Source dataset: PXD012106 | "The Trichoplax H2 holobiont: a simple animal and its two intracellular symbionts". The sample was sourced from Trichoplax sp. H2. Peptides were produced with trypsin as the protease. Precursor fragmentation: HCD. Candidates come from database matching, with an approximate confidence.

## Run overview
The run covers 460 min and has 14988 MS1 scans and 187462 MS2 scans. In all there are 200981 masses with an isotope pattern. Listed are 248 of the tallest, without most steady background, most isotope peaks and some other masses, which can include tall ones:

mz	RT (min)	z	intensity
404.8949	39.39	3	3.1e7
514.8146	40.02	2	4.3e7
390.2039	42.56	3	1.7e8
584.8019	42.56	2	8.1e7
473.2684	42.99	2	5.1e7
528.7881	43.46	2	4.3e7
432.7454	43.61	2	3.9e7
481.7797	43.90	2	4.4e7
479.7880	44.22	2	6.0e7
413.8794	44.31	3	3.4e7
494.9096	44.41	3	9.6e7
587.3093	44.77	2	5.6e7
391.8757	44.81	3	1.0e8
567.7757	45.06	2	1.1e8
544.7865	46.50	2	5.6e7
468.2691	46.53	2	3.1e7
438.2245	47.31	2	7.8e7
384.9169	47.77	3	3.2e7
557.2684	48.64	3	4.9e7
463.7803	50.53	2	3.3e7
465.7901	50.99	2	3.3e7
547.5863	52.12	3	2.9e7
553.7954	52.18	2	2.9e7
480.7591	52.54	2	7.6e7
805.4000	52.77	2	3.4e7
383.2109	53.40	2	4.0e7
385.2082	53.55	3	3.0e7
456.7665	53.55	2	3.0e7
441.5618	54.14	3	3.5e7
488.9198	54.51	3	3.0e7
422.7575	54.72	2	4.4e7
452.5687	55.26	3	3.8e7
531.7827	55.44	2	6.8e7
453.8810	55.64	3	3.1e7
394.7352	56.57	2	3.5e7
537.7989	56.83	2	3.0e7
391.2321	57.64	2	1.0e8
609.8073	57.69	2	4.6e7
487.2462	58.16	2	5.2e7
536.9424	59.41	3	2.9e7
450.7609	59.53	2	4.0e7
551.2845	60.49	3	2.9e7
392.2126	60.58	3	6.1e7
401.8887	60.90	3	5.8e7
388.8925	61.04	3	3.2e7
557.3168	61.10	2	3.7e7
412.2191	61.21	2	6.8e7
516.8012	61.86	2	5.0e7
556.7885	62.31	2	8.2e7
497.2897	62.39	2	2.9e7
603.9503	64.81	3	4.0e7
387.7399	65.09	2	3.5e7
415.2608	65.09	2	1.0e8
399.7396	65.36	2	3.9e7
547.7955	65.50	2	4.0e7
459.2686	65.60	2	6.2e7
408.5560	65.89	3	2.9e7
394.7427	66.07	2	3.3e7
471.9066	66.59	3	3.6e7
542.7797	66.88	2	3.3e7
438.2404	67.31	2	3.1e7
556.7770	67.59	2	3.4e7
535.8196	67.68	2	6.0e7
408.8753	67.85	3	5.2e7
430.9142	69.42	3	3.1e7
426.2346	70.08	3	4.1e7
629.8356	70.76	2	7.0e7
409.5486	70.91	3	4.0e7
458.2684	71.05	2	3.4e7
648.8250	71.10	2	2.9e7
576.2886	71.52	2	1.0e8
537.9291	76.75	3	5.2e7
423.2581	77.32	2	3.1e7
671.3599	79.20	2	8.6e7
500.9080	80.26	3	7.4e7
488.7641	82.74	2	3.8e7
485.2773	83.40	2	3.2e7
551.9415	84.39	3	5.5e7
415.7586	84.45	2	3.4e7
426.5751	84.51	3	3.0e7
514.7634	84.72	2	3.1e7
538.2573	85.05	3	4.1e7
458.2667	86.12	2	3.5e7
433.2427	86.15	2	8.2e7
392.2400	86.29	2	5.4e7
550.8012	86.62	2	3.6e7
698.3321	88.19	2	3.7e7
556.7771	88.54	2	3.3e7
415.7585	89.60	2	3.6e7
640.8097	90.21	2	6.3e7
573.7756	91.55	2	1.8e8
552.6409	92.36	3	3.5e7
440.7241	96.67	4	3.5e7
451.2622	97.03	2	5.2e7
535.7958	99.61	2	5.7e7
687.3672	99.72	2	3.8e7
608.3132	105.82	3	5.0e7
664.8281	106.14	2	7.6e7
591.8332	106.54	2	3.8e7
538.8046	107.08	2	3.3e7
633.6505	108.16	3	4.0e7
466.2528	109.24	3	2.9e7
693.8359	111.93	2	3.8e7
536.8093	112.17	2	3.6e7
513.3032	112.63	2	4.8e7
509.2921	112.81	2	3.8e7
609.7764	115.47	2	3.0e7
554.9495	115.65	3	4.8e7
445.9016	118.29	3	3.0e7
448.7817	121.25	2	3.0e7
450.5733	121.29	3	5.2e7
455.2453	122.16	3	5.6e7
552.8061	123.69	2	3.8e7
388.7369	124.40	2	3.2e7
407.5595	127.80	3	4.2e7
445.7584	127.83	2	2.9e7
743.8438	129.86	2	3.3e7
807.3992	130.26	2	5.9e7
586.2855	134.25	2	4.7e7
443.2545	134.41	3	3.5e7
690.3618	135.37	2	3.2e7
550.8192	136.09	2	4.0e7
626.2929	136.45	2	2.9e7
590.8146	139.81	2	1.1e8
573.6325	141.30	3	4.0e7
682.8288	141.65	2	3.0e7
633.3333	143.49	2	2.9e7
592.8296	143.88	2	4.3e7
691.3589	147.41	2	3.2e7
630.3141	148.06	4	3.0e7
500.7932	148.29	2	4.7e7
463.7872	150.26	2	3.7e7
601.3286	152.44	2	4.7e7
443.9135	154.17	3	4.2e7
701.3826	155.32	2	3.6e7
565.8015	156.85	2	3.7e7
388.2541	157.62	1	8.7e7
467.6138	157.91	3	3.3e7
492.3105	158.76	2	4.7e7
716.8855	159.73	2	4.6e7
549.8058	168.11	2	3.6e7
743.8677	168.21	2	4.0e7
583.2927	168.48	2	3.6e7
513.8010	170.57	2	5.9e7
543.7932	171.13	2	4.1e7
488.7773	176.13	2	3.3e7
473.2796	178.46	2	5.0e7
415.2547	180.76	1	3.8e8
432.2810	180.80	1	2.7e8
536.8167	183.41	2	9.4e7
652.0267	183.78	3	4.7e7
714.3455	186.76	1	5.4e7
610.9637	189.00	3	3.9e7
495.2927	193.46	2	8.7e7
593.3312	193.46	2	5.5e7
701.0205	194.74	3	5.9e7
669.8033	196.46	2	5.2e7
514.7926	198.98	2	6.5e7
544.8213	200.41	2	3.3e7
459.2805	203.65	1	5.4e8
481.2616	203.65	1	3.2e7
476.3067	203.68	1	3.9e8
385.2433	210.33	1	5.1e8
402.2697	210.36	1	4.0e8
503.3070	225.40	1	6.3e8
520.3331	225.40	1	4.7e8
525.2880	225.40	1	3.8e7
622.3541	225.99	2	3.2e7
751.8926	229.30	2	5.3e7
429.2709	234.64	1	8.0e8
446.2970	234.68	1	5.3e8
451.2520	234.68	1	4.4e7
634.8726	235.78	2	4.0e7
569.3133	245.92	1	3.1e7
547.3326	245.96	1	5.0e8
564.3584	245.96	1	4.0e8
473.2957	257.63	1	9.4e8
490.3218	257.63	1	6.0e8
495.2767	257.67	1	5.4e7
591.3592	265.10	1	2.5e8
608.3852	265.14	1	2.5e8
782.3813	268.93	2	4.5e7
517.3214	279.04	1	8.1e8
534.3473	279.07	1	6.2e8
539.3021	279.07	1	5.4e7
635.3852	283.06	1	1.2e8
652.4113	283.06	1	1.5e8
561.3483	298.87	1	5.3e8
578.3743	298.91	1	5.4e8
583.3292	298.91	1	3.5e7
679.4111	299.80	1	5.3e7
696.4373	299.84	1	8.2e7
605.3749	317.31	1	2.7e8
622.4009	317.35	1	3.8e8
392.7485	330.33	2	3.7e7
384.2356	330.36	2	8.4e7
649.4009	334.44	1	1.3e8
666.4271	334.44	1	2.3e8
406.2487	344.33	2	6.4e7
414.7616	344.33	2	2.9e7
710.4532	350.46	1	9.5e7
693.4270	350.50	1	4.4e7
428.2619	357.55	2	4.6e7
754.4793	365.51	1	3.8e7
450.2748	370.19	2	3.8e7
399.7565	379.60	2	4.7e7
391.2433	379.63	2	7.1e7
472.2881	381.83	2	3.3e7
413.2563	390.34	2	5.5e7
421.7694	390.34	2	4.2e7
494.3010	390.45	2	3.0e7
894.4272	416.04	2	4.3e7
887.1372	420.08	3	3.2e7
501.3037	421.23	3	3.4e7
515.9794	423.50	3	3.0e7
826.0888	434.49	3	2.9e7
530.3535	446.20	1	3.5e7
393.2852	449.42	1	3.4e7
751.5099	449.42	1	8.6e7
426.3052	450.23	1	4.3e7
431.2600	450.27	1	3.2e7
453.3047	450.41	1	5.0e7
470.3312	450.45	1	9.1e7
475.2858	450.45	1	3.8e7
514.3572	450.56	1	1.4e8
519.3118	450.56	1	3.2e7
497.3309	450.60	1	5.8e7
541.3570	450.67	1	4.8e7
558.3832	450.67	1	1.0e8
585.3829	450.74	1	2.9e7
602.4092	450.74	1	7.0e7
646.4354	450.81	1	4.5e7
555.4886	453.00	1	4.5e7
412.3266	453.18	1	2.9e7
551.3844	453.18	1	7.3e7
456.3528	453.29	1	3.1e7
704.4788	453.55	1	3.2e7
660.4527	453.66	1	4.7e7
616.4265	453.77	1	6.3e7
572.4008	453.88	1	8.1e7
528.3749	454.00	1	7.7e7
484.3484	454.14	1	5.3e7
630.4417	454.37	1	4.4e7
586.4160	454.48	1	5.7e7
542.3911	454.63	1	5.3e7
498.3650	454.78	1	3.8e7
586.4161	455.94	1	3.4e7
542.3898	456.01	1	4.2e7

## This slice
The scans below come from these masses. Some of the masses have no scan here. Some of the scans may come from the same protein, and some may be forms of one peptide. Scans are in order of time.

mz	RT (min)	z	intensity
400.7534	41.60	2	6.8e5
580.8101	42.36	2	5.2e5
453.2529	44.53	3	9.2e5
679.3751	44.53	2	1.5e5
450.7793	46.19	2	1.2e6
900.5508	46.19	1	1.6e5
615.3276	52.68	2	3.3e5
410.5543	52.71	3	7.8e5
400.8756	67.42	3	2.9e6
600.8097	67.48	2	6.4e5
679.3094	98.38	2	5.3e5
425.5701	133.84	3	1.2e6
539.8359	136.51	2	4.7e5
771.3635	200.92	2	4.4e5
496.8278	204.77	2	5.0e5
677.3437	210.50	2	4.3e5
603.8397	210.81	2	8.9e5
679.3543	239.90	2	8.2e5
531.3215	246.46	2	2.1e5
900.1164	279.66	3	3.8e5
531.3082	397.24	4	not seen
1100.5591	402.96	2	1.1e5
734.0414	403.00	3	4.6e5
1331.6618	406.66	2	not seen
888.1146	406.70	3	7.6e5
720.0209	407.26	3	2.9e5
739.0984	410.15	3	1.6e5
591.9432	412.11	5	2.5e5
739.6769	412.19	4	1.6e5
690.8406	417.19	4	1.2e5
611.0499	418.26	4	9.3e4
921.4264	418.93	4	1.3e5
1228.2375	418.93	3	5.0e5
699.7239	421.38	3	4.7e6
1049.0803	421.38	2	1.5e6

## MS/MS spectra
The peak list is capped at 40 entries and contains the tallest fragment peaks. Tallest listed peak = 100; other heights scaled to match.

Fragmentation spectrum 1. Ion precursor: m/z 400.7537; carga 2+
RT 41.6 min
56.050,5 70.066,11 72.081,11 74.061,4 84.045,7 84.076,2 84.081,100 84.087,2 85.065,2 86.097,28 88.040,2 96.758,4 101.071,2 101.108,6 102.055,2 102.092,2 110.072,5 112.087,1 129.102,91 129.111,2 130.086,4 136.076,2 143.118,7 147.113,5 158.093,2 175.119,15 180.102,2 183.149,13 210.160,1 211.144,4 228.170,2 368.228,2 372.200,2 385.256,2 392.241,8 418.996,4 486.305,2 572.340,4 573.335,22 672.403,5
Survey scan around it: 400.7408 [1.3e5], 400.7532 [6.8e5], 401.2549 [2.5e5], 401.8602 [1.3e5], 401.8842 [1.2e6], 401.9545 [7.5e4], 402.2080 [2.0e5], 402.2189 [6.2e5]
What each peak is: y1 175.119 | y3 385.256 | y4 486.305 | y5 573.335 | y6 672.403 | b2 228.170 | y1-NH3 158.093 | y3-NH3 368.228 | b2-H2O 210.160 | b2-NH3 211.144 | a1 101.108 | p-NH3++ 392.241 | P immonium 70.066 | V immonium 72.081 | T immonium 74.061 | K-NH3 immonium 84.081 | L/I immonium 86.097 | R-NH3 immonium 112.087
Candidate peptides:
  KVSTPIR: almost certain, 99%
From: Hypoxia up-regulated protein 1 (TRIADDRAFT_33578, B3SCT3, Trichoplax adhaerens)

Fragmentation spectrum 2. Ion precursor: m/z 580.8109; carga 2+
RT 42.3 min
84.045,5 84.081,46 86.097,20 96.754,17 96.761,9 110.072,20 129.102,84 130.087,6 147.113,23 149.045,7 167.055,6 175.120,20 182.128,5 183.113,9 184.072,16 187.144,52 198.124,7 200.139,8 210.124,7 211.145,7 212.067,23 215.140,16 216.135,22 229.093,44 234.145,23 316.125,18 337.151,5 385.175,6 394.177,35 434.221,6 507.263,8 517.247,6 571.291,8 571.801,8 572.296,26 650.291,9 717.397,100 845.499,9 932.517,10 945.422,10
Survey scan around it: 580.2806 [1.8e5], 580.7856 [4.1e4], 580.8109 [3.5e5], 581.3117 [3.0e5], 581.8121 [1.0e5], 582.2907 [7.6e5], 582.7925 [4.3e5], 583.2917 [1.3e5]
What each peak is: y1 147.113 | y2 234.145 | y3 394.177 | y4 507.263 | y6 717.397 | y7 845.499 | y8 932.517 | b2 229.093 | b3 316.125 | y1-H2O 129.102 | y1-NH3 130.087 | y2-H2O 216.135 | b2-NH3 212.067 | p-H2O++ 571.801 | p-NH3++ 572.296 | int. PL 211.145 | int. PLIC[+57.0215]S 571.291 | K-NH3 immonium 84.081 | L/I immonium 86.097
Candidate peptides:
  NNSKPLIC[+57.0215]SK: almost certain, 99%
From: CHCH domain-containing protein (TRIADDRAFT_64386, B3SC74, Trichoplax adhaerens)

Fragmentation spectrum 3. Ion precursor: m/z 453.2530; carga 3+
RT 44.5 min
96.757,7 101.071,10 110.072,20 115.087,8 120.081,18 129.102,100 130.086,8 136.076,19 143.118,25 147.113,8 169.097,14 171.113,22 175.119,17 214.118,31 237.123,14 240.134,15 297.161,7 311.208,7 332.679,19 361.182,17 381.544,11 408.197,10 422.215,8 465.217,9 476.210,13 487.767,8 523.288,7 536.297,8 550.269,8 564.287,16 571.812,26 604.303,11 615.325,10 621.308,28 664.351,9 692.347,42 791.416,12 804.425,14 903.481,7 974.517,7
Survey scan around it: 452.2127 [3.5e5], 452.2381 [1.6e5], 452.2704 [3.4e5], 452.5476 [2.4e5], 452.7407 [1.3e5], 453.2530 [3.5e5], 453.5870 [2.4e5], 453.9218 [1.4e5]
What each peak is: y1 175.119 | y3 361.182 | y4 476.210 | y5 604.303 | y7 804.425 | y8 903.481 | y9 974.517 | y9++ 487.767 | y10++ 523.288 | y11++ 571.812 | y11+++ 381.544 | y12++ 615.325 | int. PAA 240.134
Candidate peptides:
  KSPAAVSIKDGER: almost certain, 99%
From: Hypoxia up-regulated protein 1 (TRIADDRAFT_33578, B3SCT3, Trichoplax adhaerens)

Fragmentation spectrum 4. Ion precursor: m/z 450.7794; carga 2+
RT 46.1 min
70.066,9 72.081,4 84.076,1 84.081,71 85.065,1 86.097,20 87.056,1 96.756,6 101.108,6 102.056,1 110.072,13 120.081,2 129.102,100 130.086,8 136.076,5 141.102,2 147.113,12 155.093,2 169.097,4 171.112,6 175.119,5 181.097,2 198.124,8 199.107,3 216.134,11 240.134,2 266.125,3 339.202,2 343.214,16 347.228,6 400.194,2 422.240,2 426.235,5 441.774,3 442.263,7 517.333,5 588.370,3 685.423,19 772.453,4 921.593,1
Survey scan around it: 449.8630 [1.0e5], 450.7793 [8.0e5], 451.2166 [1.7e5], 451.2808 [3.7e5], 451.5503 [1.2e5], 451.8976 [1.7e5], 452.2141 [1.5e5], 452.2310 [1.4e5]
Relative to scan 3, this peptide measures about 457.19 Da lighter. Shifted by that mass, divided by the ion's charge: scan 3's y5 to 147.113 (y1 here), y7 to 347.228 (y3 here), y9 to 517.333 (y5 here), y11++ to 343.214 (y7++ here).
What each peak is: y1 147.113 | y3 347.228 | y5 517.333 | y6 588.370 | y7 685.423 | y7++ 343.214 | y8 772.453 | b2 216.134 | y1-H2O 129.102 | y1-NH3 130.086 | b2-H2O 198.124 | b2-NH3 199.107 | a1 101.108 | p-H2O++ 441.774 | p-NH3++ 442.263 | int. PAA 240.134 | int. PAAV 339.202 | int. PAAVS 426.235 | P immonium 70.066 | V immonium 72.081 | K-NH3 immonium 84.081 | L/I immonium 86.097
Candidate peptides:
  KSPAAVSIK: almost certain, 99%
From: Hypoxia up-regulated protein 1 (TRIADDRAFT_33578, B3SCT3, Trichoplax adhaerens)

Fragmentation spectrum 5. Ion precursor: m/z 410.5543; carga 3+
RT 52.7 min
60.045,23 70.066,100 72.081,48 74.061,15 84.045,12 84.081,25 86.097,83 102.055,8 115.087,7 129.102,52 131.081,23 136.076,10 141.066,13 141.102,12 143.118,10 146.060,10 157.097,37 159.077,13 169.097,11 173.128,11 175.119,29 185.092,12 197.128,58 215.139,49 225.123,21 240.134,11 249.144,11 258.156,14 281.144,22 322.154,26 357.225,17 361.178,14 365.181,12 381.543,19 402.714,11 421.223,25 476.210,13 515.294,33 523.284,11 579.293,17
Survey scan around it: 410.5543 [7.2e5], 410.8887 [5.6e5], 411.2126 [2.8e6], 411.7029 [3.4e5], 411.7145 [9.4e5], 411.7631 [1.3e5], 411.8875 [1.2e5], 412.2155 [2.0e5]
Compared with scan 3, the neutral mass is about 128.10 Da lighter. Recurring here: that scan's y1, y3, y4, y10++ and y11+++.
What each peak is: y1 175.119 | y3 361.178 | y4 476.210 | y7++ 402.714 | y10++ 523.284 | y11+++ 381.543 | b2 185.092 | a1 60.045 | a2 157.097 | int. PA-CO 141.102 | int. PA 169.097 | int. PAA 240.134 | P immonium 70.066 | V immonium 72.081 | E-H2O immonium 84.045 | K-NH3 immonium 84.081 | L/I immonium 86.097 | E immonium 102.055
Candidate peptides:
  SPAAVSIKDGER: highly likely, 90%
From: Hypoxia up-regulated protein 1 (TRIADDRAFT_33578, B3SCT3, Trichoplax adhaerens)

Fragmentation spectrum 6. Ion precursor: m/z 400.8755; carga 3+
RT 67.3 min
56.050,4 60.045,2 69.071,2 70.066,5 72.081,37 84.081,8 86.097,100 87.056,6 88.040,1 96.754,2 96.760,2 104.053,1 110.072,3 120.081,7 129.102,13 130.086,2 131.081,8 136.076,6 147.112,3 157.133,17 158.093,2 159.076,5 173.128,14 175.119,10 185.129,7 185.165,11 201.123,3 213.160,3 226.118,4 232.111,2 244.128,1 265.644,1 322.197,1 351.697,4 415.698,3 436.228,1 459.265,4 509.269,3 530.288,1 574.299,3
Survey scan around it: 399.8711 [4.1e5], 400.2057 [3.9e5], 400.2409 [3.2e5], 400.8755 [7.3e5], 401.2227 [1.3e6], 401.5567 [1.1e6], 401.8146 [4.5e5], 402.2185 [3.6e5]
What each peak is: y1 175.119 | y4 530.288 | y4++ 265.644 | y7++ 415.698 | b2 213.160 | y1-NH3 158.093 | a2 185.165 | int. SA-CO 131.081 | int. SA 159.076 | int. LS-CO 173.128 | int. LS 201.123 | S immonium 60.045 | V immonium 72.081 | L/I immonium 86.097 | N immonium 87.056 | D immonium 88.040 | H immonium 110.072 | F immonium 120.081
Candidate peptides:
  VLSANADHFAR: highly likely, 85%
From: Hypoxia up-regulated protein 1 (TRIADDRAFT_33578, B3SCT3, Trichoplax adhaerens)

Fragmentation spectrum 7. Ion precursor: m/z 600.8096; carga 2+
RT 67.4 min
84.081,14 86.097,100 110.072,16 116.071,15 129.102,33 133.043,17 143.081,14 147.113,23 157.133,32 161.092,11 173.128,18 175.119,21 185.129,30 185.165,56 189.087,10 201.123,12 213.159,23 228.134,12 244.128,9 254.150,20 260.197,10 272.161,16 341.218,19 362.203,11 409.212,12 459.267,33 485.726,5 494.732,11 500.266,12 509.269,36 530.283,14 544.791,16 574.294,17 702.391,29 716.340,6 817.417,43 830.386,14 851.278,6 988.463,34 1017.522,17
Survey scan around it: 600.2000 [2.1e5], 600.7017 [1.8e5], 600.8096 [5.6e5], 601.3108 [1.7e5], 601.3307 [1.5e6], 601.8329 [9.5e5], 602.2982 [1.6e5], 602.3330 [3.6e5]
The same neutral mass as scan 6, at another charge and at about the same time. Recurring here: scan 6's b2, y1 and y4.
What each peak is: y1 175.119 | y4 530.283 | y6 716.340 | y7 830.386 | y9 988.463 | y9++ 494.732 | b2 213.159 | y9-H2O++ 485.726 | a2 185.165 | L/I immonium 86.097 | H immonium 110.072
Candidate peptides:
  VLSANADHFAR: almost certain, 99%
From: Hypoxia up-regulated protein 1 (TRIADDRAFT_33578, B3SCT3, Trichoplax adhaerens)
Further peaks fit a co-eluting peptide: LASIDKDGINR (2+), giving b2 185.129 | b3 272.161 | y4 459.267 | y5 574.294 | y6 702.391 | y7 817.417

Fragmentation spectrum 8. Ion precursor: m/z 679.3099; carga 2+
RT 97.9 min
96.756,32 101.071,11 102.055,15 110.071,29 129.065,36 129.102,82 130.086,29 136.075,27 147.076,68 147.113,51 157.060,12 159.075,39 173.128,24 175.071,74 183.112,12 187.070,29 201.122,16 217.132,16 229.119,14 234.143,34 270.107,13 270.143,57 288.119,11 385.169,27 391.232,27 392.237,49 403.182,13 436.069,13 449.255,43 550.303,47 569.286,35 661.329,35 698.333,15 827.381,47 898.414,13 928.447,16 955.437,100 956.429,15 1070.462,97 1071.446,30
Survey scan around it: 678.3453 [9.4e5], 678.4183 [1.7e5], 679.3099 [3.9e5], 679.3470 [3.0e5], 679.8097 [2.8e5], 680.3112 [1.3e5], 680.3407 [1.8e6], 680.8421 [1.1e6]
What each peak is: y1 147.113 | y2 234.143 | y5 569.286 | y6 698.333 | y7 827.381 | y8 898.414 | y9 955.437 | y10 1070.462 | b2 175.071 | b4 403.182 | y1-H2O 129.102 | y1-NH3 130.086 | b2-H2O 157.060 | b3-H2O 270.143 | b4-H2O 385.169 | a2 147.076 | int. GA-CO 101.071 | int. GA 129.065 | int. SL-CO 173.128 | int. SL-H2O 183.112 | int. SL 201.122 | int. LD 229.119 | E immonium 102.055
Candidate peptides:
  SSLDGAEESTFSK: almost certain, 99%
From: Hypoxia up-regulated protein 1 (TRIADDRAFT_33578, B3SCT3, Trichoplax adhaerens)

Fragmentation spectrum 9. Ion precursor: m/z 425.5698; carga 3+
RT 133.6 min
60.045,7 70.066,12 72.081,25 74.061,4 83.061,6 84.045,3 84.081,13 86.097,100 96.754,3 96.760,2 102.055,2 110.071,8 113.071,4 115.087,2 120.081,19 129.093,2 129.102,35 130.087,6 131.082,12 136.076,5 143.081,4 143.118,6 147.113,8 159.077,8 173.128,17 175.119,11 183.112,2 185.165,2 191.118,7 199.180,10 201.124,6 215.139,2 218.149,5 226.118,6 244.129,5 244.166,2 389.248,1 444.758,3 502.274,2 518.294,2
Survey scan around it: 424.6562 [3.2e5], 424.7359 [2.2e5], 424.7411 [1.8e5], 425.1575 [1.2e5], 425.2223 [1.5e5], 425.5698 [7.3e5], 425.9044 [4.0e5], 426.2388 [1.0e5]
What each peak is: y1 175.119 | y3 389.248 | y4 518.294 | y7++ 444.758 | y8++ 502.274 | b2 159.077 | a2 131.082 | a3 244.166 | S immonium 60.045 | T immonium 74.061 | E-H2O immonium 84.045 | K-NH3 immonium 84.081 | L/I immonium 86.097 | E immonium 102.055
Candidate peptides:
  ASIDKLEELTR: almost certain, 99%
From: Hypoxia up-regulated protein 1 (TRIADDRAFT_33578, B3SCT3, Trichoplax adhaerens)

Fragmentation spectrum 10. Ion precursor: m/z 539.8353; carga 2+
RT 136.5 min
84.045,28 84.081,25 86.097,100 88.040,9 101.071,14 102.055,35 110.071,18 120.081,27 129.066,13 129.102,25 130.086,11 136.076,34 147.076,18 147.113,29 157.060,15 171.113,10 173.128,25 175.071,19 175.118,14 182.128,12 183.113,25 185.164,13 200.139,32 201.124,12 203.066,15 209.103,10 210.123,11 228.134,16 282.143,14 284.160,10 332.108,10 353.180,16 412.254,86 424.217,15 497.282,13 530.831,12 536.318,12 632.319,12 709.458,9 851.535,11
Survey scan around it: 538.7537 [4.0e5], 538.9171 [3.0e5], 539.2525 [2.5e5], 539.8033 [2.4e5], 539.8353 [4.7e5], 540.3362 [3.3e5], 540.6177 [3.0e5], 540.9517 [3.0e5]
What each peak is: y1 147.113 | y4 412.254 | y7 709.458 | y9 851.535 | b2 228.134 | y1-H2O 129.102 | y1-NH3 130.086 | y2-NH3 201.124 | b2-H2O 210.123 | b3-NH3 282.143 | b4-NH3 353.180 | b5-NH3 424.217 | b6-H2O 536.318 | a1 101.071 | a2 200.139 | p-H2O++ 530.831 | int. VA 171.113 | Q-NH3 immonium 84.045 | K-NH3 immonium 84.081 | L/I immonium 86.097
Candidate peptides:
  QVAAALIPPAK: highly likely, 90%
From: NADH dehydrogenase [ubiquinone] 1 alpha subcomplex assembly factor 3 (TRIADDRAFT_52393, B3RI92, Trichoplax adhaerens)

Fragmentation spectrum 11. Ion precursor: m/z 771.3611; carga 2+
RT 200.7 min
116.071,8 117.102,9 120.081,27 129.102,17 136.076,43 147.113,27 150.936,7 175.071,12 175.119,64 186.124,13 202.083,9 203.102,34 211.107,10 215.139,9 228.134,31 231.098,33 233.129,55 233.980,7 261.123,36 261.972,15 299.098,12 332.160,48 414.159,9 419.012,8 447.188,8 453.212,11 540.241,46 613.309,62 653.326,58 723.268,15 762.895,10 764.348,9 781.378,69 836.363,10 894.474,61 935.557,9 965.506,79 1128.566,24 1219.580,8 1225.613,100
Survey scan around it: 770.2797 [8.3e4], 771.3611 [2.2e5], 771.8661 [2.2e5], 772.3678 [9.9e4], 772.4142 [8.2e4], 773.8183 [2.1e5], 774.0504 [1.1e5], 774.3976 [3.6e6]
What each peak is: y1 175.119 | y3 453.212 | y4 540.241 | y5 653.326 | y6 781.378 | y7 894.474 | y8 965.506 | y9 1128.566 | y10 1225.613 | y10++ 613.309 | b4 414.159 | y6-NH3 764.348 | b3-H2O 299.098 | a2 175.071 | int. SN 202.083 | int. PY-CO 233.129 | int. PY 261.123 | int. PYA 332.160 | Y immonium 136.076
Candidate peptides:
  DSNPYAIQISYDR: highly likely, 90%
From: Hypoxia up-regulated protein 1 (TRIADDRAFT_33578, B3SCT3, Trichoplax adhaerens)

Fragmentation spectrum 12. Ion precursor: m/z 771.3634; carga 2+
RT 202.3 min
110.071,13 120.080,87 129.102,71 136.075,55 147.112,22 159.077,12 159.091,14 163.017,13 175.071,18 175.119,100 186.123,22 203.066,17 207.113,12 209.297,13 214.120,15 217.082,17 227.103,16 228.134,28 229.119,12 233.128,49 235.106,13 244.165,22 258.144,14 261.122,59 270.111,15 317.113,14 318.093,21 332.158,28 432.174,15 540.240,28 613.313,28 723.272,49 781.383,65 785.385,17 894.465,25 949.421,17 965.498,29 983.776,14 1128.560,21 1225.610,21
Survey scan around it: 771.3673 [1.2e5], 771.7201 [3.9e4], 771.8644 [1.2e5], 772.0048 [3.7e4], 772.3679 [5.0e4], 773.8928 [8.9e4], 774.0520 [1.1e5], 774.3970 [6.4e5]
Same precursor as scan 11, but 2 min later. Recurring here: that scan's y1, y4, y6, y7, y8, y9, y10 and y10++.
What each peak is: y1 175.119 | y4 540.240 | y6 781.383 | y7 894.465 | y8 965.498 | y9 1128.560 | y10 1225.610 | y10++ 613.313 | b2 203.066 | b3 317.113 | a2 175.071 | int. PYA 332.158 | Y immonium 136.075
Candidate peptides:
  DSNPYAIQISYDR: almost certain, 99%
From: Hypoxia up-regulated protein 1 (TRIADDRAFT_33578, B3SCT3, Trichoplax adhaerens)

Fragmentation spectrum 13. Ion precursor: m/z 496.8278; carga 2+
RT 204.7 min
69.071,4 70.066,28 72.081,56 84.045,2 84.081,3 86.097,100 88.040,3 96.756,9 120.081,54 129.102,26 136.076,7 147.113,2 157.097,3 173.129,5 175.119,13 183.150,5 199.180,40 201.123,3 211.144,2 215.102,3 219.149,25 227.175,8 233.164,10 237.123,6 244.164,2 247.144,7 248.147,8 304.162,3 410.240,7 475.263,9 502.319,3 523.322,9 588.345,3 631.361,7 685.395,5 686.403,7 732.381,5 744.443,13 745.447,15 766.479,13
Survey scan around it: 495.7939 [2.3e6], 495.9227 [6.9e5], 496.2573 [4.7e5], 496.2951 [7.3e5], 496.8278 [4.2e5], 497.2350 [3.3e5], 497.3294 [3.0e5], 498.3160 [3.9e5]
What each peak is: y1 147.113 | y2 244.164 | y8 766.479 | b2 227.175 | b6 523.322 | y1-H2O 129.102 | a2 199.180 | P immonium 70.066 | K-NH3 immonium 84.081 | L/I immonium 86.097
Candidate peptides:
  IIGPAAILPK: highly likely, 90%
From: NADH dehydrogenase [ubiquinone] 1 alpha subcomplex assembly factor 3 (TRIADDRAFT_52393, B3RI92, Trichoplax adhaerens)

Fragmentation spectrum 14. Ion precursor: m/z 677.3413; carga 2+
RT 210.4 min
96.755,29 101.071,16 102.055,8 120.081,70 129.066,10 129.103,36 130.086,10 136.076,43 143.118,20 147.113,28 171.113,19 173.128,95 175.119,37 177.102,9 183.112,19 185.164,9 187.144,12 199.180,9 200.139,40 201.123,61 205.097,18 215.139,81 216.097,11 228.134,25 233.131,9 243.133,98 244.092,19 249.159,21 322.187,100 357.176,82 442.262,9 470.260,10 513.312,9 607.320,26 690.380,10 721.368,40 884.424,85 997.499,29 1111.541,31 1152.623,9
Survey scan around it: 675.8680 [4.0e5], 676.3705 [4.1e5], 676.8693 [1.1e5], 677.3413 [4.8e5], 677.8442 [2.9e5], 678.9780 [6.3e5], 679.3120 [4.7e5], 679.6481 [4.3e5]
What each peak is: y1 175.119 | y2 322.187 | y5 607.320 | y6 721.368 | y7 884.424 | y8 997.499 | b2 243.133 | b3 357.176 | b4 470.260 | a2 215.139 | a4 442.262 | int. GI-CO 143.118 | int. GI 171.113 | int. NL-CO 200.139 | int. EN-CO 216.097 | int. NL 228.134 | int. EN 244.092 | E immonium 102.055 | F immonium 120.081 | Y immonium 136.076
Candidate peptides:
  IENLYNGIDFR: almost certain, 99%
From: Hypoxia up-regulated protein 1 (TRIADDRAFT_33578, B3SCT3, Trichoplax adhaerens)

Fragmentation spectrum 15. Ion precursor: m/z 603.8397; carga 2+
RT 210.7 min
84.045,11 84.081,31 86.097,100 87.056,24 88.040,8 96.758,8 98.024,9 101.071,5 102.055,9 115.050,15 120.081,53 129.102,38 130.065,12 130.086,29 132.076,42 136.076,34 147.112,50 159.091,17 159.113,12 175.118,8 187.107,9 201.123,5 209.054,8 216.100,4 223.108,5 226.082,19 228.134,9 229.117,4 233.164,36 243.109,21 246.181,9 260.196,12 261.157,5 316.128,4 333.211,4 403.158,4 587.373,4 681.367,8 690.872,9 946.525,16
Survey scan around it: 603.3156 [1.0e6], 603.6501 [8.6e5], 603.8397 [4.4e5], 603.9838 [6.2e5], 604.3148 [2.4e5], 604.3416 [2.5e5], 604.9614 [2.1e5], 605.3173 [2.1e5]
What each peak is: y1 147.112 | y2 246.181 | y3 333.211 | y10 946.525 | b2 261.157 | y1-H2O 129.102 | y1-NH3 130.086 | a2 233.164 | int. VS-CO 159.113 | int. VS 187.107 | K-NH3 immonium 84.081 | L/I immonium 86.097 | D immonium 88.040 | F immonium 120.081
Candidate peptides:
  LFGDSALAVSVK: highly likely, 90%
From: Hypoxia up-regulated protein 1 (TRIADDRAFT_33578, B3SCT3, Trichoplax adhaerens)

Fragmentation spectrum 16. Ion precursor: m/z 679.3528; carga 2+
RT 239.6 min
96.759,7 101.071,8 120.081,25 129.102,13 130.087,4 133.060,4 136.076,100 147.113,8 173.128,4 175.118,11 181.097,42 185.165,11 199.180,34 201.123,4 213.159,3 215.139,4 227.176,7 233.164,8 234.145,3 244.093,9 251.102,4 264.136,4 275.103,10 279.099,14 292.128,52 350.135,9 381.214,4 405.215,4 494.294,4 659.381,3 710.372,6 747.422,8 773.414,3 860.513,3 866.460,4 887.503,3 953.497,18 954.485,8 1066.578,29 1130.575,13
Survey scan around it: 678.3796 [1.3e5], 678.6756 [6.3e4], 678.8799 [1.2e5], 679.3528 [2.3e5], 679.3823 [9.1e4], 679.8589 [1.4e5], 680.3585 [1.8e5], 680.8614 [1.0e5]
What each peak is: y1 147.113 | y2 234.145 | y3 381.214 | y4 494.294 | y6 710.372 | y8 866.460 | y9 953.497 | y10 1066.578 | b2 292.128 | b3 405.215 | y1-H2O 129.102 | y1-NH3 130.087 | b2-NH3 275.103 | a2 264.136 | int. LS-CO 173.128 | int. LS 201.123 | Q immonium 101.071 | F immonium 120.081 | Y immonium 136.076
Candidate peptides:
  YQLSGVTDIFSK: almost certain, 99%
From: Hypoxia up-regulated protein 1 (TRIADDRAFT_33578, B3SCT3, Trichoplax adhaerens)

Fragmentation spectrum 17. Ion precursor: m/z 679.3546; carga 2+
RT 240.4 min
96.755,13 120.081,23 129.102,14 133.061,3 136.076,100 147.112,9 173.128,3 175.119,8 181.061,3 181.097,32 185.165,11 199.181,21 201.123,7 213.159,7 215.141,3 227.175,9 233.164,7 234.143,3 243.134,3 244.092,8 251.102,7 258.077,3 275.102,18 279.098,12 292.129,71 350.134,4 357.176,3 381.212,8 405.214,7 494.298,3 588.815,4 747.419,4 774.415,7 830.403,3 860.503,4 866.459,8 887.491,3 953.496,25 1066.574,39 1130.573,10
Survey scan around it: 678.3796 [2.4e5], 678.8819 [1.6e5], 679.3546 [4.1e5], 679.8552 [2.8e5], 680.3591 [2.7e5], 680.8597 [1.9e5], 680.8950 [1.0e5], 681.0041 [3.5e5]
Same precursor as scan 16. Shared peaks include scan 16's b3, y1, y2, y3, y4, y8, y9 and y10.
What each peak is: y1 147.112 | y2 234.143 | y3 381.212 | y4 494.298 | y8 866.459 | y9 953.496 | y10 1066.574 | b2 292.129 | b3 405.214 | y1-H2O 129.102 | y11-H2O++ 588.815 | b2-NH3 275.102 | int. LS-CO 173.128 | int. LS 201.123 | F immonium 120.081 | Y immonium 136.076
Candidate peptides:
  YQLSGVTDIFSK: almost certain, 99%
From: Hypoxia up-regulated protein 1 (TRIADDRAFT_33578, B3SCT3, Trichoplax adhaerens)

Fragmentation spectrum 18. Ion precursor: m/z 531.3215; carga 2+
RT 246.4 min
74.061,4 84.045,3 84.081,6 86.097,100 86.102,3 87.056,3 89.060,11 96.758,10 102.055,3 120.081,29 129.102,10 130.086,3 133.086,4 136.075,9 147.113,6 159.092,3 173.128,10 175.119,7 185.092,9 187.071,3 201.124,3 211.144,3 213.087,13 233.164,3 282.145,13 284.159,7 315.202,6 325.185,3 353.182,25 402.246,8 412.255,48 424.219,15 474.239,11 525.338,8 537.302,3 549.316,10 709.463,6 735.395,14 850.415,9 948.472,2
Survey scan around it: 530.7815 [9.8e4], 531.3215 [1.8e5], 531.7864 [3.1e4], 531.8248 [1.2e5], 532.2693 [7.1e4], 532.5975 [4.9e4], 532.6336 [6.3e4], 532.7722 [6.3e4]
Relative to scan 10, this peptide measures about 17.03 Da lighter. Shared peaks include that scan's y1, y4 and y7.
What each peak is: y1 147.113 | y3 315.202 | y4 412.255 | y5 525.338 | y7 709.463 | b3 282.145 | b4 353.182 | b5 424.219 | b6 537.302 | y1-H2O 129.102 | y1-NH3 130.086 | y2-NH3 201.124 | a1 84.045 | a4 325.185 | K-NH3 immonium 84.081 | L/I immonium 86.097
Candidate peptides:
  [-17.0265]-QVAAALIPPAK: almost certain, 99%
From: NADH dehydrogenase [ubiquinone] 1 alpha subcomplex assembly factor 3 (TRIADDRAFT_52393, B3RI92, Trichoplax adhaerens)
Further peaks fit a co-eluting peptide: IPDWFLNR (2+), giving y1 175.119 | b2 211.144 | y3 402.246 | y4 549.316 | y5 735.395 | y6 850.415

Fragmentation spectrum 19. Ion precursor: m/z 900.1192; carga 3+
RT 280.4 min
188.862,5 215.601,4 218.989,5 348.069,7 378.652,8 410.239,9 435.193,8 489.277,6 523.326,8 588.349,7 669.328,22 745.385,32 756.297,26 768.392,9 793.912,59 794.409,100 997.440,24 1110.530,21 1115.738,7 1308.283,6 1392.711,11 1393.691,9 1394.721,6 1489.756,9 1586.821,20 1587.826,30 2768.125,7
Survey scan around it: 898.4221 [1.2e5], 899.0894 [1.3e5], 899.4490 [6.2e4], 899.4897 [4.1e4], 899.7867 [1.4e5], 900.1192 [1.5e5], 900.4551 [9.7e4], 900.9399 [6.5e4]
What each peak is: y10 1110.530 | b11++ 669.328 | b13 1587.826 | b13++ 794.409 | y13-H2O 1489.756
Candidate peptides:
  VHFRLDDHGLFHLDSAEAIFETK with an M+1 precursor: about even, 60%
From: Hypoxia up-regulated protein 1 (TRIADDRAFT_33578, B3SCT3, Trichoplax adhaerens), if the peptide is right

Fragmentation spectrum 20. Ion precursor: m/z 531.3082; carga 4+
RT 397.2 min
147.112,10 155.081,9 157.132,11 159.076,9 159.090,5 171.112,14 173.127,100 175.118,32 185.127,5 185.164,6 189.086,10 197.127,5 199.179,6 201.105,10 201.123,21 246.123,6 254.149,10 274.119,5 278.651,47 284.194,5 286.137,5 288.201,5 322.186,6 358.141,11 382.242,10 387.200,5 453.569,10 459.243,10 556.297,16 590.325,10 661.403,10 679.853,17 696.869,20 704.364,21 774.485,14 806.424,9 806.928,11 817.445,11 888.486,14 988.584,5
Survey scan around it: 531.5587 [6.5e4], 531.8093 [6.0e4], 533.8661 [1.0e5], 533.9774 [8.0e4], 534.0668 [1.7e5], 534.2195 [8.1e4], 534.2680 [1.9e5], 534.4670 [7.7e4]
What each peak is: y1 175.118 | y5 590.325 | y6 704.364 | y7 817.445 | y8 888.486 | y12++ 679.853 | y12+++ 453.569 | y15++ 806.424 | b2 171.112 | b3 284.194 | int. PGV 254.149 | int. PME 358.141 | int. VKPG 382.242 | y15++ isotope 806.928
Candidate peptides:
  VAIVKPGVPMEIALNAESKR: highly likely, 90%
From: Hypoxia up-regulated protein 1 (TRIADDRAFT_33578, B3SCT3, Trichoplax adhaerens)

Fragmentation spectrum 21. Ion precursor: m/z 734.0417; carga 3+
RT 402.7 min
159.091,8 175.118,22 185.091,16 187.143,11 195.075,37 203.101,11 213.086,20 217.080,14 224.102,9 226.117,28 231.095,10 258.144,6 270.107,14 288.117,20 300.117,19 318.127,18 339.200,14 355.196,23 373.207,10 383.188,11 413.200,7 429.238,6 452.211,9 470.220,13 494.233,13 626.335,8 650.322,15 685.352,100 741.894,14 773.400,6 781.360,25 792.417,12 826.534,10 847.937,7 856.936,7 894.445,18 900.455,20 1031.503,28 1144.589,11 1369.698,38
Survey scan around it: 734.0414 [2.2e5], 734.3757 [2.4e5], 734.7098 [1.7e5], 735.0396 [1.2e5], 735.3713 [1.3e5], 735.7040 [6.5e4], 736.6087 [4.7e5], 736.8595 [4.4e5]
What each peak is: y1 175.118 | y4 494.233 | y6 650.322 | y7 781.360 | y8 894.445 | y9 1031.503 | y10 1144.589 | y12 1369.698 | y12++ 685.352 | y13++ 741.894 | y14++ 792.417 | y15++ 856.936 | y16++ 900.455 | b2 231.095 | b3 288.117 | y15-H2O++ 847.937 | b2-H2O 213.086 | b3-H2O 270.107 | b4-H2O 383.188 | b5-H2O 470.220 | a2 203.101 | int. SE 217.080 | int. PQ 226.117 | int. GLS 258.144 | int. SET-H2O 300.117 | int. SET 318.127 | int. LPQ 339.200
Candidate peptides:
  ETGLSETLPQLHIMGVGFDR: almost certain, 99%
From: Hypoxia up-regulated protein 1 (TRIADDRAFT_33578, B3SCT3, Trichoplax adhaerens)

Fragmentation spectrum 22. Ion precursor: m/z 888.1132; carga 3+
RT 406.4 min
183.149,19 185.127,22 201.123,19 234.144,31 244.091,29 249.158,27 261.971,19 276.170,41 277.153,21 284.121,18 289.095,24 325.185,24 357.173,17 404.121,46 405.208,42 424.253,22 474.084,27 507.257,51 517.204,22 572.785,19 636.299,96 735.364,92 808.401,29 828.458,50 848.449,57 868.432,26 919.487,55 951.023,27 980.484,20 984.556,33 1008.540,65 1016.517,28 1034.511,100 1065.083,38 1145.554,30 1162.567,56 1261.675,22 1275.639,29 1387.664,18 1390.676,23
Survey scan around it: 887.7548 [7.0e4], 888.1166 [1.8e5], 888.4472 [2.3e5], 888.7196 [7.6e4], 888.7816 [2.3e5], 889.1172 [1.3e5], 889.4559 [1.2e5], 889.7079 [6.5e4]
What each peak is: y2 234.144 | y4 507.257 | y5 636.299 | y6 735.364 | y7 848.449 | y8 919.487 | y9 1034.511 | y10 1162.567 | y11 1275.639 | y12 1390.676 | b2 276.170 | b3 405.208 | b7 828.458 | b9 984.556 | b10++ 572.785 | b12 1387.664 | y9-H2O 1016.517 | y10-NH3 1145.554 | int. AL 185.127 | int. LS 201.123 | int. QD 244.091 | int. C[+57.0215]Q 289.095 | int. PIN 325.185 | int. QDL 357.173 | int. C[+57.0215]QD 404.121 | int. PINV 424.253 | int. C[+57.0215]QDL 517.204
Candidate peptides:
  FKEPINVGVC[+57.0215]QDLQDALVEC[+57.0215]LSK: almost certain, 99%
From: CHCH domain-containing protein (TRIADDRAFT_64386, B3SC74, Trichoplax adhaerens)

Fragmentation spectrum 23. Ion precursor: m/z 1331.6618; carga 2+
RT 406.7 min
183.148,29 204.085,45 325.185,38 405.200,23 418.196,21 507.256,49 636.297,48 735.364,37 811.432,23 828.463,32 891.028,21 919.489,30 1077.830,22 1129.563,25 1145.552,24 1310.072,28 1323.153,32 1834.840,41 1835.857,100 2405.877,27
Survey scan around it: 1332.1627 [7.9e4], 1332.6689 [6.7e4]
Same neutral mass as scan 22, in a different charge state and at about the same time. Recurring here: scan 22's b7, y4, y5, y6 and y8.
What each peak is: y4 507.256 | y5 636.297 | y6 735.364 | y8 919.489 | y16 1834.840 | y20++ 1129.563 | b7 828.463 | y10-NH3 1145.552 | b7-NH3 811.432 | p-NH3++ 1323.153 | int. PIN 325.185
Candidate peptides:
  FKEPINVGVC[+57.0215]QDLQDALVEC[+57.0215]LSK: highly likely, 90%
From: CHCH domain-containing protein (TRIADDRAFT_64386, B3SC74, Trichoplax adhaerens)

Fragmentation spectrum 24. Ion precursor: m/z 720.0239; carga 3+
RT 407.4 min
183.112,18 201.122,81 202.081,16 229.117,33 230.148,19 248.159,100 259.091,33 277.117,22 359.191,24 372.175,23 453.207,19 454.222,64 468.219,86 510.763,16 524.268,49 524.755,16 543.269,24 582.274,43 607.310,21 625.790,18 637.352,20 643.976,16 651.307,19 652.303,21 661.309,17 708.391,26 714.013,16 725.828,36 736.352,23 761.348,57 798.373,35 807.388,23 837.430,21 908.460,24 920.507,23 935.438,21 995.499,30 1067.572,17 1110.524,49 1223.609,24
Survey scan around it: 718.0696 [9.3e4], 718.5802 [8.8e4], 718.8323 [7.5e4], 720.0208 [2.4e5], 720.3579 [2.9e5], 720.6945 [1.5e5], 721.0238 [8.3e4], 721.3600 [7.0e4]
What each peak is: y2 248.159 | y4 524.268 | y5 637.352 | y6 708.391 | y7 837.430 | y8 908.460 | y9 995.499 | y10 1110.524 | y11 1223.609 | y17+++ 643.976 | b2 229.117 | b6 651.307 | b7 798.373 | b8 935.438 | b8++ 468.219 | b9++ 524.755 | b10++ 582.274 | b11++ 625.790 | b12++ 661.309 | b13++ 725.828 | b14++ 761.348 | y2-H2O 230.148 | y3-H2O 359.191 | b12-H2O++ 652.303 | a2 201.122 | p-H2O+++ 714.013 | int. FE 277.117 | int. HLDS 453.207
Candidate peptides:
  LDDHGLFHLDSAEAIFETK: highly likely, 90%
From: Hypoxia up-regulated protein 1 (TRIADDRAFT_33578, B3SCT3, Trichoplax adhaerens)

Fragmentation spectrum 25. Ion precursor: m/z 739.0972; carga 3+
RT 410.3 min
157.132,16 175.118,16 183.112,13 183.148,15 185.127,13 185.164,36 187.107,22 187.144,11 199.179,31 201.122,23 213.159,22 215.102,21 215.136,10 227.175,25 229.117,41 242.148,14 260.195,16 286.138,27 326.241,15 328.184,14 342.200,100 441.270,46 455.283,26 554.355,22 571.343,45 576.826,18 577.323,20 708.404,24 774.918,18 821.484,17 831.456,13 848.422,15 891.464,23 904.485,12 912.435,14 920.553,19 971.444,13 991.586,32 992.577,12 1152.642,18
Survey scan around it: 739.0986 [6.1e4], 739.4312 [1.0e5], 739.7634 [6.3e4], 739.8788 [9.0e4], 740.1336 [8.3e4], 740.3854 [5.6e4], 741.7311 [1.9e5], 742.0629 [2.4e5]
What each peak is: y2 260.195 | y5 571.343 | y6 708.404 | y7 821.484 | y8 920.553 | y9 991.586 | y15++ 774.918 | y16++ 831.456 | b2 229.117 | b3 342.200 | b4 455.283 | b5 554.355 | a2 201.122 | int. LA-CO 157.132 | int. LA 185.127 | int. LV-CO 185.164 | int. DV-CO 187.107 | int. IL-CO 199.179 | int. LV 213.159 | int. DV 215.102 | int. IL 227.175 | int. ILV 326.241 | int. DVL 328.184 | int. DILV 441.270
Candidate peptides:
  IDILVIGTGN[+0.9840]NLAVLHPDVLK: about even, 50%
  IDILVIGTGNN[+0.9840]LAVLHPDVLK: about even, 45%
From: NADH dehydrogenase [ubiquinone] 1 alpha subcomplex assembly factor 3 (TRIADDRAFT_52393, B3RI92, Trichoplax adhaerens)

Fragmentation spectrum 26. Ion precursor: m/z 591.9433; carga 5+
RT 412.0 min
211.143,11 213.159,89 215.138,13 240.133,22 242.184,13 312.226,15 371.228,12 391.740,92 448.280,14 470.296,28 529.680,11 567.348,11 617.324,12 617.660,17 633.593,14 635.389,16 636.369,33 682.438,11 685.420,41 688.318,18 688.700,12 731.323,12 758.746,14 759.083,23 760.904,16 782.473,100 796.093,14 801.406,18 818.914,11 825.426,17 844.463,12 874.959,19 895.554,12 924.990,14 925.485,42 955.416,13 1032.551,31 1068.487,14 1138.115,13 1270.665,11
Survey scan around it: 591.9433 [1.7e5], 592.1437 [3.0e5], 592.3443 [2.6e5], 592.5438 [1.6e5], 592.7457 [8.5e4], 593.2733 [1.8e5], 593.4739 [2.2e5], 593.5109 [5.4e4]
What each peak is: y6 685.420 | y7 782.473 | y7++ 391.740 | y8 895.554 | y8++ 448.280 | y11 1270.665 | y13++ 760.904 | y14++ 825.426 | y15++ 874.959 | y16++ 925.485 | y16+++ 617.324 | y18++ 1032.551 | y18+++ 688.700 | y20+++ 758.746 | y22+++ 844.463 | b2 213.159 | b3 312.226 | b6 682.438 | y2-H2O 242.184 | int. PI 211.143 | int. IT 215.138 | int. IKE 371.228 | int. VIKE 470.296 | int. PPKEAI 636.369 | y16+++ isotope 617.660 | y20+++ isotope 759.083
Candidate peptides:
  LVVIKEPITITVEHLDMELPPKEAIK: almost certain, 99%
From: Hypoxia up-regulated protein 1 (TRIADDRAFT_33578, B3SCT3, Trichoplax adhaerens)

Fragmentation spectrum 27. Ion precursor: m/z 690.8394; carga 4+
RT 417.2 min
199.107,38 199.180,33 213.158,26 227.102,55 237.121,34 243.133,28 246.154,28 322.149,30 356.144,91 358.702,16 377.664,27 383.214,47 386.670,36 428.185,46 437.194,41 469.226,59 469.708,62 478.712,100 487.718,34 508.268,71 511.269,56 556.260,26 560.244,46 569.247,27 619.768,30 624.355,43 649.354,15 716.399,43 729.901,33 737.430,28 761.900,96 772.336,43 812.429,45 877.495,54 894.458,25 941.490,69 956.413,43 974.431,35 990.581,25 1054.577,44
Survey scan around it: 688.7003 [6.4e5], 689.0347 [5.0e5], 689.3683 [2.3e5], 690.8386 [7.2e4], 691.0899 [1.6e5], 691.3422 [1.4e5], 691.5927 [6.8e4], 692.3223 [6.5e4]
What each peak is: y2 246.154 | y3 383.214 | y4 511.269 | y5 624.355 | y6 737.430 | y8 941.490 | y9 1054.577 | y13++ 761.900 | y13+++ 508.268 | y14++ 812.429 | b4 556.260 | b5++ 322.149 | b6 772.336 | b6++ 386.670 | b7++ 437.194 | b8 974.431 | b8++ 487.718 | b9++ 569.247 | b10++ 619.768 | y8-CH4SO 877.495 | y9-CH4SO 990.581 | y13-CH4SO++ 729.901 | b6-H2O++ 377.664 | b7-H2O++ 428.185 | b8-H2O 956.413 | b8-H2O++ 478.712 | b9-H2O++ 560.244 | int. TP 199.107 | int. PE 227.102 | int. EI 243.133 | int. PEE 356.144 | int. PEEI 469.226
Candidate peptides:
  FRHDSETTYTPEEIIGM[+15.9949]ILQHAR: almost certain, 99%
From: Hypoxia up-regulated protein 1 (TRIADDRAFT_33578, B3SCT3, Trichoplax adhaerens)

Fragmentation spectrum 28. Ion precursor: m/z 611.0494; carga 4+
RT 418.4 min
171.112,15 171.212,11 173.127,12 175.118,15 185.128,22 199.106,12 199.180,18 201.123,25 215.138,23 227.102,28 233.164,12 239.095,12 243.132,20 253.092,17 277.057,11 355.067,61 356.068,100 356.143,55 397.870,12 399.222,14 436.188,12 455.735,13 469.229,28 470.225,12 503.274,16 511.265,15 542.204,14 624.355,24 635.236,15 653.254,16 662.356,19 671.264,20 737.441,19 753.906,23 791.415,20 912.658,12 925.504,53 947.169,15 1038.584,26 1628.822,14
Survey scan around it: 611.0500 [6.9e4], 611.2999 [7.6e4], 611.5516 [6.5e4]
Relative to scan 27, this peptide measures about 319.16 Da lighter. The peaks in common include scan 27's y4, y5 and y6.
What each peak is: y1 175.118 | y4 511.265 | y5 624.355 | y6 737.441 | y8 925.504 | y9 1038.584 | y13++ 753.906 | b2 253.092 | b6 671.264 | b6-H2O 653.254 | int. PEE 356.143 | int. PEEI 469.229
Candidate peptides:
  HDSETTYTPEEIIGMILQHAR: highly likely, 90%
From: Hypoxia up-regulated protein 1 (TRIADDRAFT_33578, B3SCT3, Trichoplax adhaerens)

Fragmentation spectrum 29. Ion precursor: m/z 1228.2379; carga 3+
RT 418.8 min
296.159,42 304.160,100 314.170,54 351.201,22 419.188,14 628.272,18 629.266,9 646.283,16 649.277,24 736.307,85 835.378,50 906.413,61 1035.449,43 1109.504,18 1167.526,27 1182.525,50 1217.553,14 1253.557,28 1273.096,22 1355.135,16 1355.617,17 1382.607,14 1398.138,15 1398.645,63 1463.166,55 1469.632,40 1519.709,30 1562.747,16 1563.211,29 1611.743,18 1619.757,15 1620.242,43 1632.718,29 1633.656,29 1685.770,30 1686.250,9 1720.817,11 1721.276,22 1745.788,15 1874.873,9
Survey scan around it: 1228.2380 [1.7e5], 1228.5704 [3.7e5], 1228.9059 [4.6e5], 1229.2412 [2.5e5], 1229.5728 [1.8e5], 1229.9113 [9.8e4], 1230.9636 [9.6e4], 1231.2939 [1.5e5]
What each peak is: y2 304.160 | y3 419.188 | y5 649.277 | y6 736.307 | y7 835.378 | y8 906.413 | y9 1035.449 | y10 1182.525 | y11 1253.557 | y12 1382.607 | y13 1469.632 | y14 1632.718 | y15 1745.788 | y19++ 1109.504 | y22++ 1273.096 | y24++ 1398.138 | y28++ 1619.757 | b3 314.170 | b6 646.283 | b3-H2O 296.159 | b6-H2O 628.272 | b6-NH3 629.266
Candidate peptides:
  EIAMNSLESYIVDTQDKLYSEAFEAVSTEDER: almost certain, 99%
From: Hypoxia up-regulated protein 1 (TRIADDRAFT_33578, B3SCT3, Trichoplax adhaerens)

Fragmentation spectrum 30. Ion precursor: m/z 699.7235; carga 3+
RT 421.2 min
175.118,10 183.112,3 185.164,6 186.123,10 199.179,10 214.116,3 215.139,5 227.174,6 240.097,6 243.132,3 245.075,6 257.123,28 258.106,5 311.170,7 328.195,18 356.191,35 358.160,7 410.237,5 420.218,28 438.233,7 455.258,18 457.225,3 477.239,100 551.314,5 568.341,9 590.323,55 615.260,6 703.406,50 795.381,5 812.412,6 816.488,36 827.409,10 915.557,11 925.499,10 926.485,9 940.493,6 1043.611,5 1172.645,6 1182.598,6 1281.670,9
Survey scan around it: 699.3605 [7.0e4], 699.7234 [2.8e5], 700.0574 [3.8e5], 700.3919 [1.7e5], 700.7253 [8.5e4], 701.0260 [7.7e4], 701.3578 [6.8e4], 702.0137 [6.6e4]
What each peak is: y1 175.118 | y4 420.218 | y5 477.239 | y6 590.323 | y7 703.406 | y8 816.488 | y9 915.557 | y10 1043.611 | b3 257.123 | b4 356.191 | b5 455.258 | b6 568.341 | b8 812.412 | b9 925.499 | b11 1182.598 | b12 1281.670 | b3-NH3 240.097 | b5-NH3 438.233 | b6-NH3 551.314 | b8-NH3 795.381 | a4 328.195 | int. NV-CO 186.123 | int. IL-CO 199.179 | int. NV 214.116 | int. EI-CO 215.139 | int. IL 227.174 | int. EI 243.132 | int. DE 245.075 | int. EQ 258.106 | int. LDE 358.160 | int. VLDE 457.225
Candidate peptides:
  AANVVLDEIEQVILIGGSTR: almost certain, 99%
From: Hypoxia up-regulated protein 1 (TRIADDRAFT_33578, B3SCT3, Trichoplax adhaerens)

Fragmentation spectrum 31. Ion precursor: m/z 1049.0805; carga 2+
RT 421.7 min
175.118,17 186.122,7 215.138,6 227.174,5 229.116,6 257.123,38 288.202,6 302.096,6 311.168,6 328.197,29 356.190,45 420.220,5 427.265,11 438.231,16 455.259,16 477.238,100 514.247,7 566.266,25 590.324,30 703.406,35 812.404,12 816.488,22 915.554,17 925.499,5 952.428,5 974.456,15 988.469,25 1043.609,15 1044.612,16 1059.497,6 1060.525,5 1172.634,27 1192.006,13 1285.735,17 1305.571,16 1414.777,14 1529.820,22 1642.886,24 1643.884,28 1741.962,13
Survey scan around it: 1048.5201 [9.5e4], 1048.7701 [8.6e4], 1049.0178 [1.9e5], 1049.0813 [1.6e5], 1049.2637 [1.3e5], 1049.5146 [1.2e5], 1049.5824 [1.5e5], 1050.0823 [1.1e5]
Same neutral mass as scan 30, at another charge. Shared peaks include scan 30's y1, y4, y5, y6, y7, y8, y9 and y10.
What each peak is: y1 175.118 | y4 420.220 | y5 477.238 | y6 590.324 | y7 703.406 | y8 816.488 | y9 915.554 | y10 1043.609 | y12 1285.735 | y13 1414.777 | y14 1529.820 | y15 1642.886 | y16 1741.962 | b3 257.123 | b4 356.190 | b5 455.259 | b8 812.404 | b9 925.499 | b5-NH3 438.231 | a4 328.197 | a5 427.265 | int. IL 227.174 | int. LD 229.116 | y10 isotope 1044.612 | y15 isotope 1643.884
Candidate peptides:
  AANVVLDEIEQVILIGGSTR: almost certain, 99%
From: Hypoxia up-regulated protein 1 (TRIADDRAFT_33578, B3SCT3, Trichoplax adhaerens)

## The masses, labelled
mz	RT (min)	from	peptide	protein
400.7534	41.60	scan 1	KVSTPIR	Hypoxia up-regulated protein 1 (B3SCT3)
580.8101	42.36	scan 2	NNSKPLIC[+57.0215]SK	CHCH domain-containing protein (B3SC74)
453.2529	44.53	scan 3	KSPAAVSIKDGER	Hypoxia up-regulated protein 1 (B3SCT3)
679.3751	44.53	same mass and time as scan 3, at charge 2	KSPAAVSIKDGER	Hypoxia up-regulated protein 1 (B3SCT3)
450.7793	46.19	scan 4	KSPAAVSIK	Hypoxia up-regulated protein 1 (B3SCT3)
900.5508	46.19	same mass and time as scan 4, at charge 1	KSPAAVSIK	Hypoxia up-regulated protein 1 (B3SCT3)
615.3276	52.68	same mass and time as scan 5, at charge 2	SPAAVSIKDGER	Hypoxia up-regulated protein 1 (B3SCT3)
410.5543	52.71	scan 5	SPAAVSIKDGER	Hypoxia up-regulated protein 1 (B3SCT3)
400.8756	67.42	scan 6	VLSANADHFAR	Hypoxia up-regulated protein 1 (B3SCT3)
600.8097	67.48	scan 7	VLSANADHFAR	Hypoxia up-regulated protein 1 (B3SCT3)
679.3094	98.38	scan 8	SSLDGAEESTFSK	Hypoxia up-regulated protein 1 (B3SCT3)
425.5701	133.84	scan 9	ASIDKLEELTR	Hypoxia up-regulated protein 1 (B3SCT3)
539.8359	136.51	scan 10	QVAAALIPPAK	NADH dehydrogenase [ubiquinone] 1 alpha subcomplex assembly factor 3 (B3RI92)
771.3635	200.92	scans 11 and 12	DSNPYAIQISYDR	Hypoxia up-regulated protein 1 (B3SCT3)
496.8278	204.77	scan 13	IIGPAAILPK	NADH dehydrogenase [ubiquinone] 1 alpha subcomplex assembly factor 3 (B3RI92)
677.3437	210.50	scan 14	IENLYNGIDFR	Hypoxia up-regulated protein 1 (B3SCT3)
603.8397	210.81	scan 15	LFGDSALAVSVK	Hypoxia up-regulated protein 1 (B3SCT3)
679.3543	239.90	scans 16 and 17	YQLSGVTDIFSK	Hypoxia up-regulated protein 1 (B3SCT3)
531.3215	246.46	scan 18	[-17.0265]-QVAAALIPPAK	NADH dehydrogenase [ubiquinone] 1 alpha subcomplex assembly factor 3 (B3RI92)
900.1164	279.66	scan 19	VHFRLDDHGLFHLDSAEAIFETK with an M+1 precursor (uncertain)	Hypoxia up-regulated protein 1 (B3SCT3), if the peptide is right
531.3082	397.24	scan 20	VAIVKPGVPMEIALNAESKR	Hypoxia up-regulated protein 1 (B3SCT3)
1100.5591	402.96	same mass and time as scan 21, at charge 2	ETGLSETLPQLHIMGVGFDR	Hypoxia up-regulated protein 1 (B3SCT3)
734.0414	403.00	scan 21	ETGLSETLPQLHIMGVGFDR	Hypoxia up-regulated protein 1 (B3SCT3)
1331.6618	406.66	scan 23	FKEPINVGVC[+57.0215]QDLQDALVEC[+57.0215]LSK	CHCH domain-containing protein (B3SC74)
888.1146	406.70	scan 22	FKEPINVGVC[+57.0215]QDLQDALVEC[+57.0215]LSK	CHCH domain-containing protein (B3SC74)
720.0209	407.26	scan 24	LDDHGLFHLDSAEAIFETK	Hypoxia up-regulated protein 1 (B3SCT3)
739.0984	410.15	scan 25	IDILVIGTGN[+0.9840]NLAVLHPDVLK (site uncertain)	NADH dehydrogenase [ubiquinone] 1 alpha subcomplex assembly factor 3 (B3RI92)
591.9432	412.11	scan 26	LVVIKEPITITVEHLDMELPPKEAIK	Hypoxia up-regulated protein 1 (B3SCT3)
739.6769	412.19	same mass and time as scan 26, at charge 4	LVVIKEPITITVEHLDMELPPKEAIK	Hypoxia up-regulated protein 1 (B3SCT3)
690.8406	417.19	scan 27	FRHDSETTYTPEEIIGM[+15.9949]ILQHAR	Hypoxia up-regulated protein 1 (B3SCT3)
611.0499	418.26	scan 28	HDSETTYTPEEIIGMILQHAR	Hypoxia up-regulated protein 1 (B3SCT3)
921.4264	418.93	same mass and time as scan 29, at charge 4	EIAMNSLESYIVDTQDKLYSEAFEAVSTEDER	Hypoxia up-regulated protein 1 (B3SCT3)
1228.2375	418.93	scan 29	EIAMNSLESYIVDTQDKLYSEAFEAVSTEDER	Hypoxia up-regulated protein 1 (B3SCT3)
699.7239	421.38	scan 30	AANVVLDEIEQVILIGGSTR	Hypoxia up-regulated protein 1 (B3SCT3)
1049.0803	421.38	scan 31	AANVVLDEIEQVILIGGSTR	Hypoxia up-regulated protein 1 (B3SCT3)

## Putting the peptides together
- Scans 1, 3, 4, 5, 6, 7, 8, 9, 11, 12, 14, 15, 16, 17, 20, 21, 24, 26, 27, 28, 29, 30 and 31: 19 peptides of Hypoxia up-regulated protein 1 (TRIADDRAFT_33578, B3SCT3, Trichoplax adhaerens). These scans cover residues 15-59, 104-126, 220-239, 288-309, 327-333, 338-357, 408-420, 484-495, 511-542, 594-630 and 639-670 of its 900 residues. Scan 19 may belong here too.
- Scans 2, 22 and 23: 2 peptides of CHCH domain-containing protein (TRIADDRAFT_64386, B3SC74, Trichoplax adhaerens). These scans cover residues 113-145 of its 163 residues.
- Scans 10, 13, 18 and 25: 3 peptides of NADH dehydrogenase [ubiquinone] 1 alpha subcomplex assembly factor 3 (TRIADDRAFT_52393, B3RI92, Trichoplax adhaerens). These scans cover residues 65-74, 114-134 and 164-174 of its 188 residues.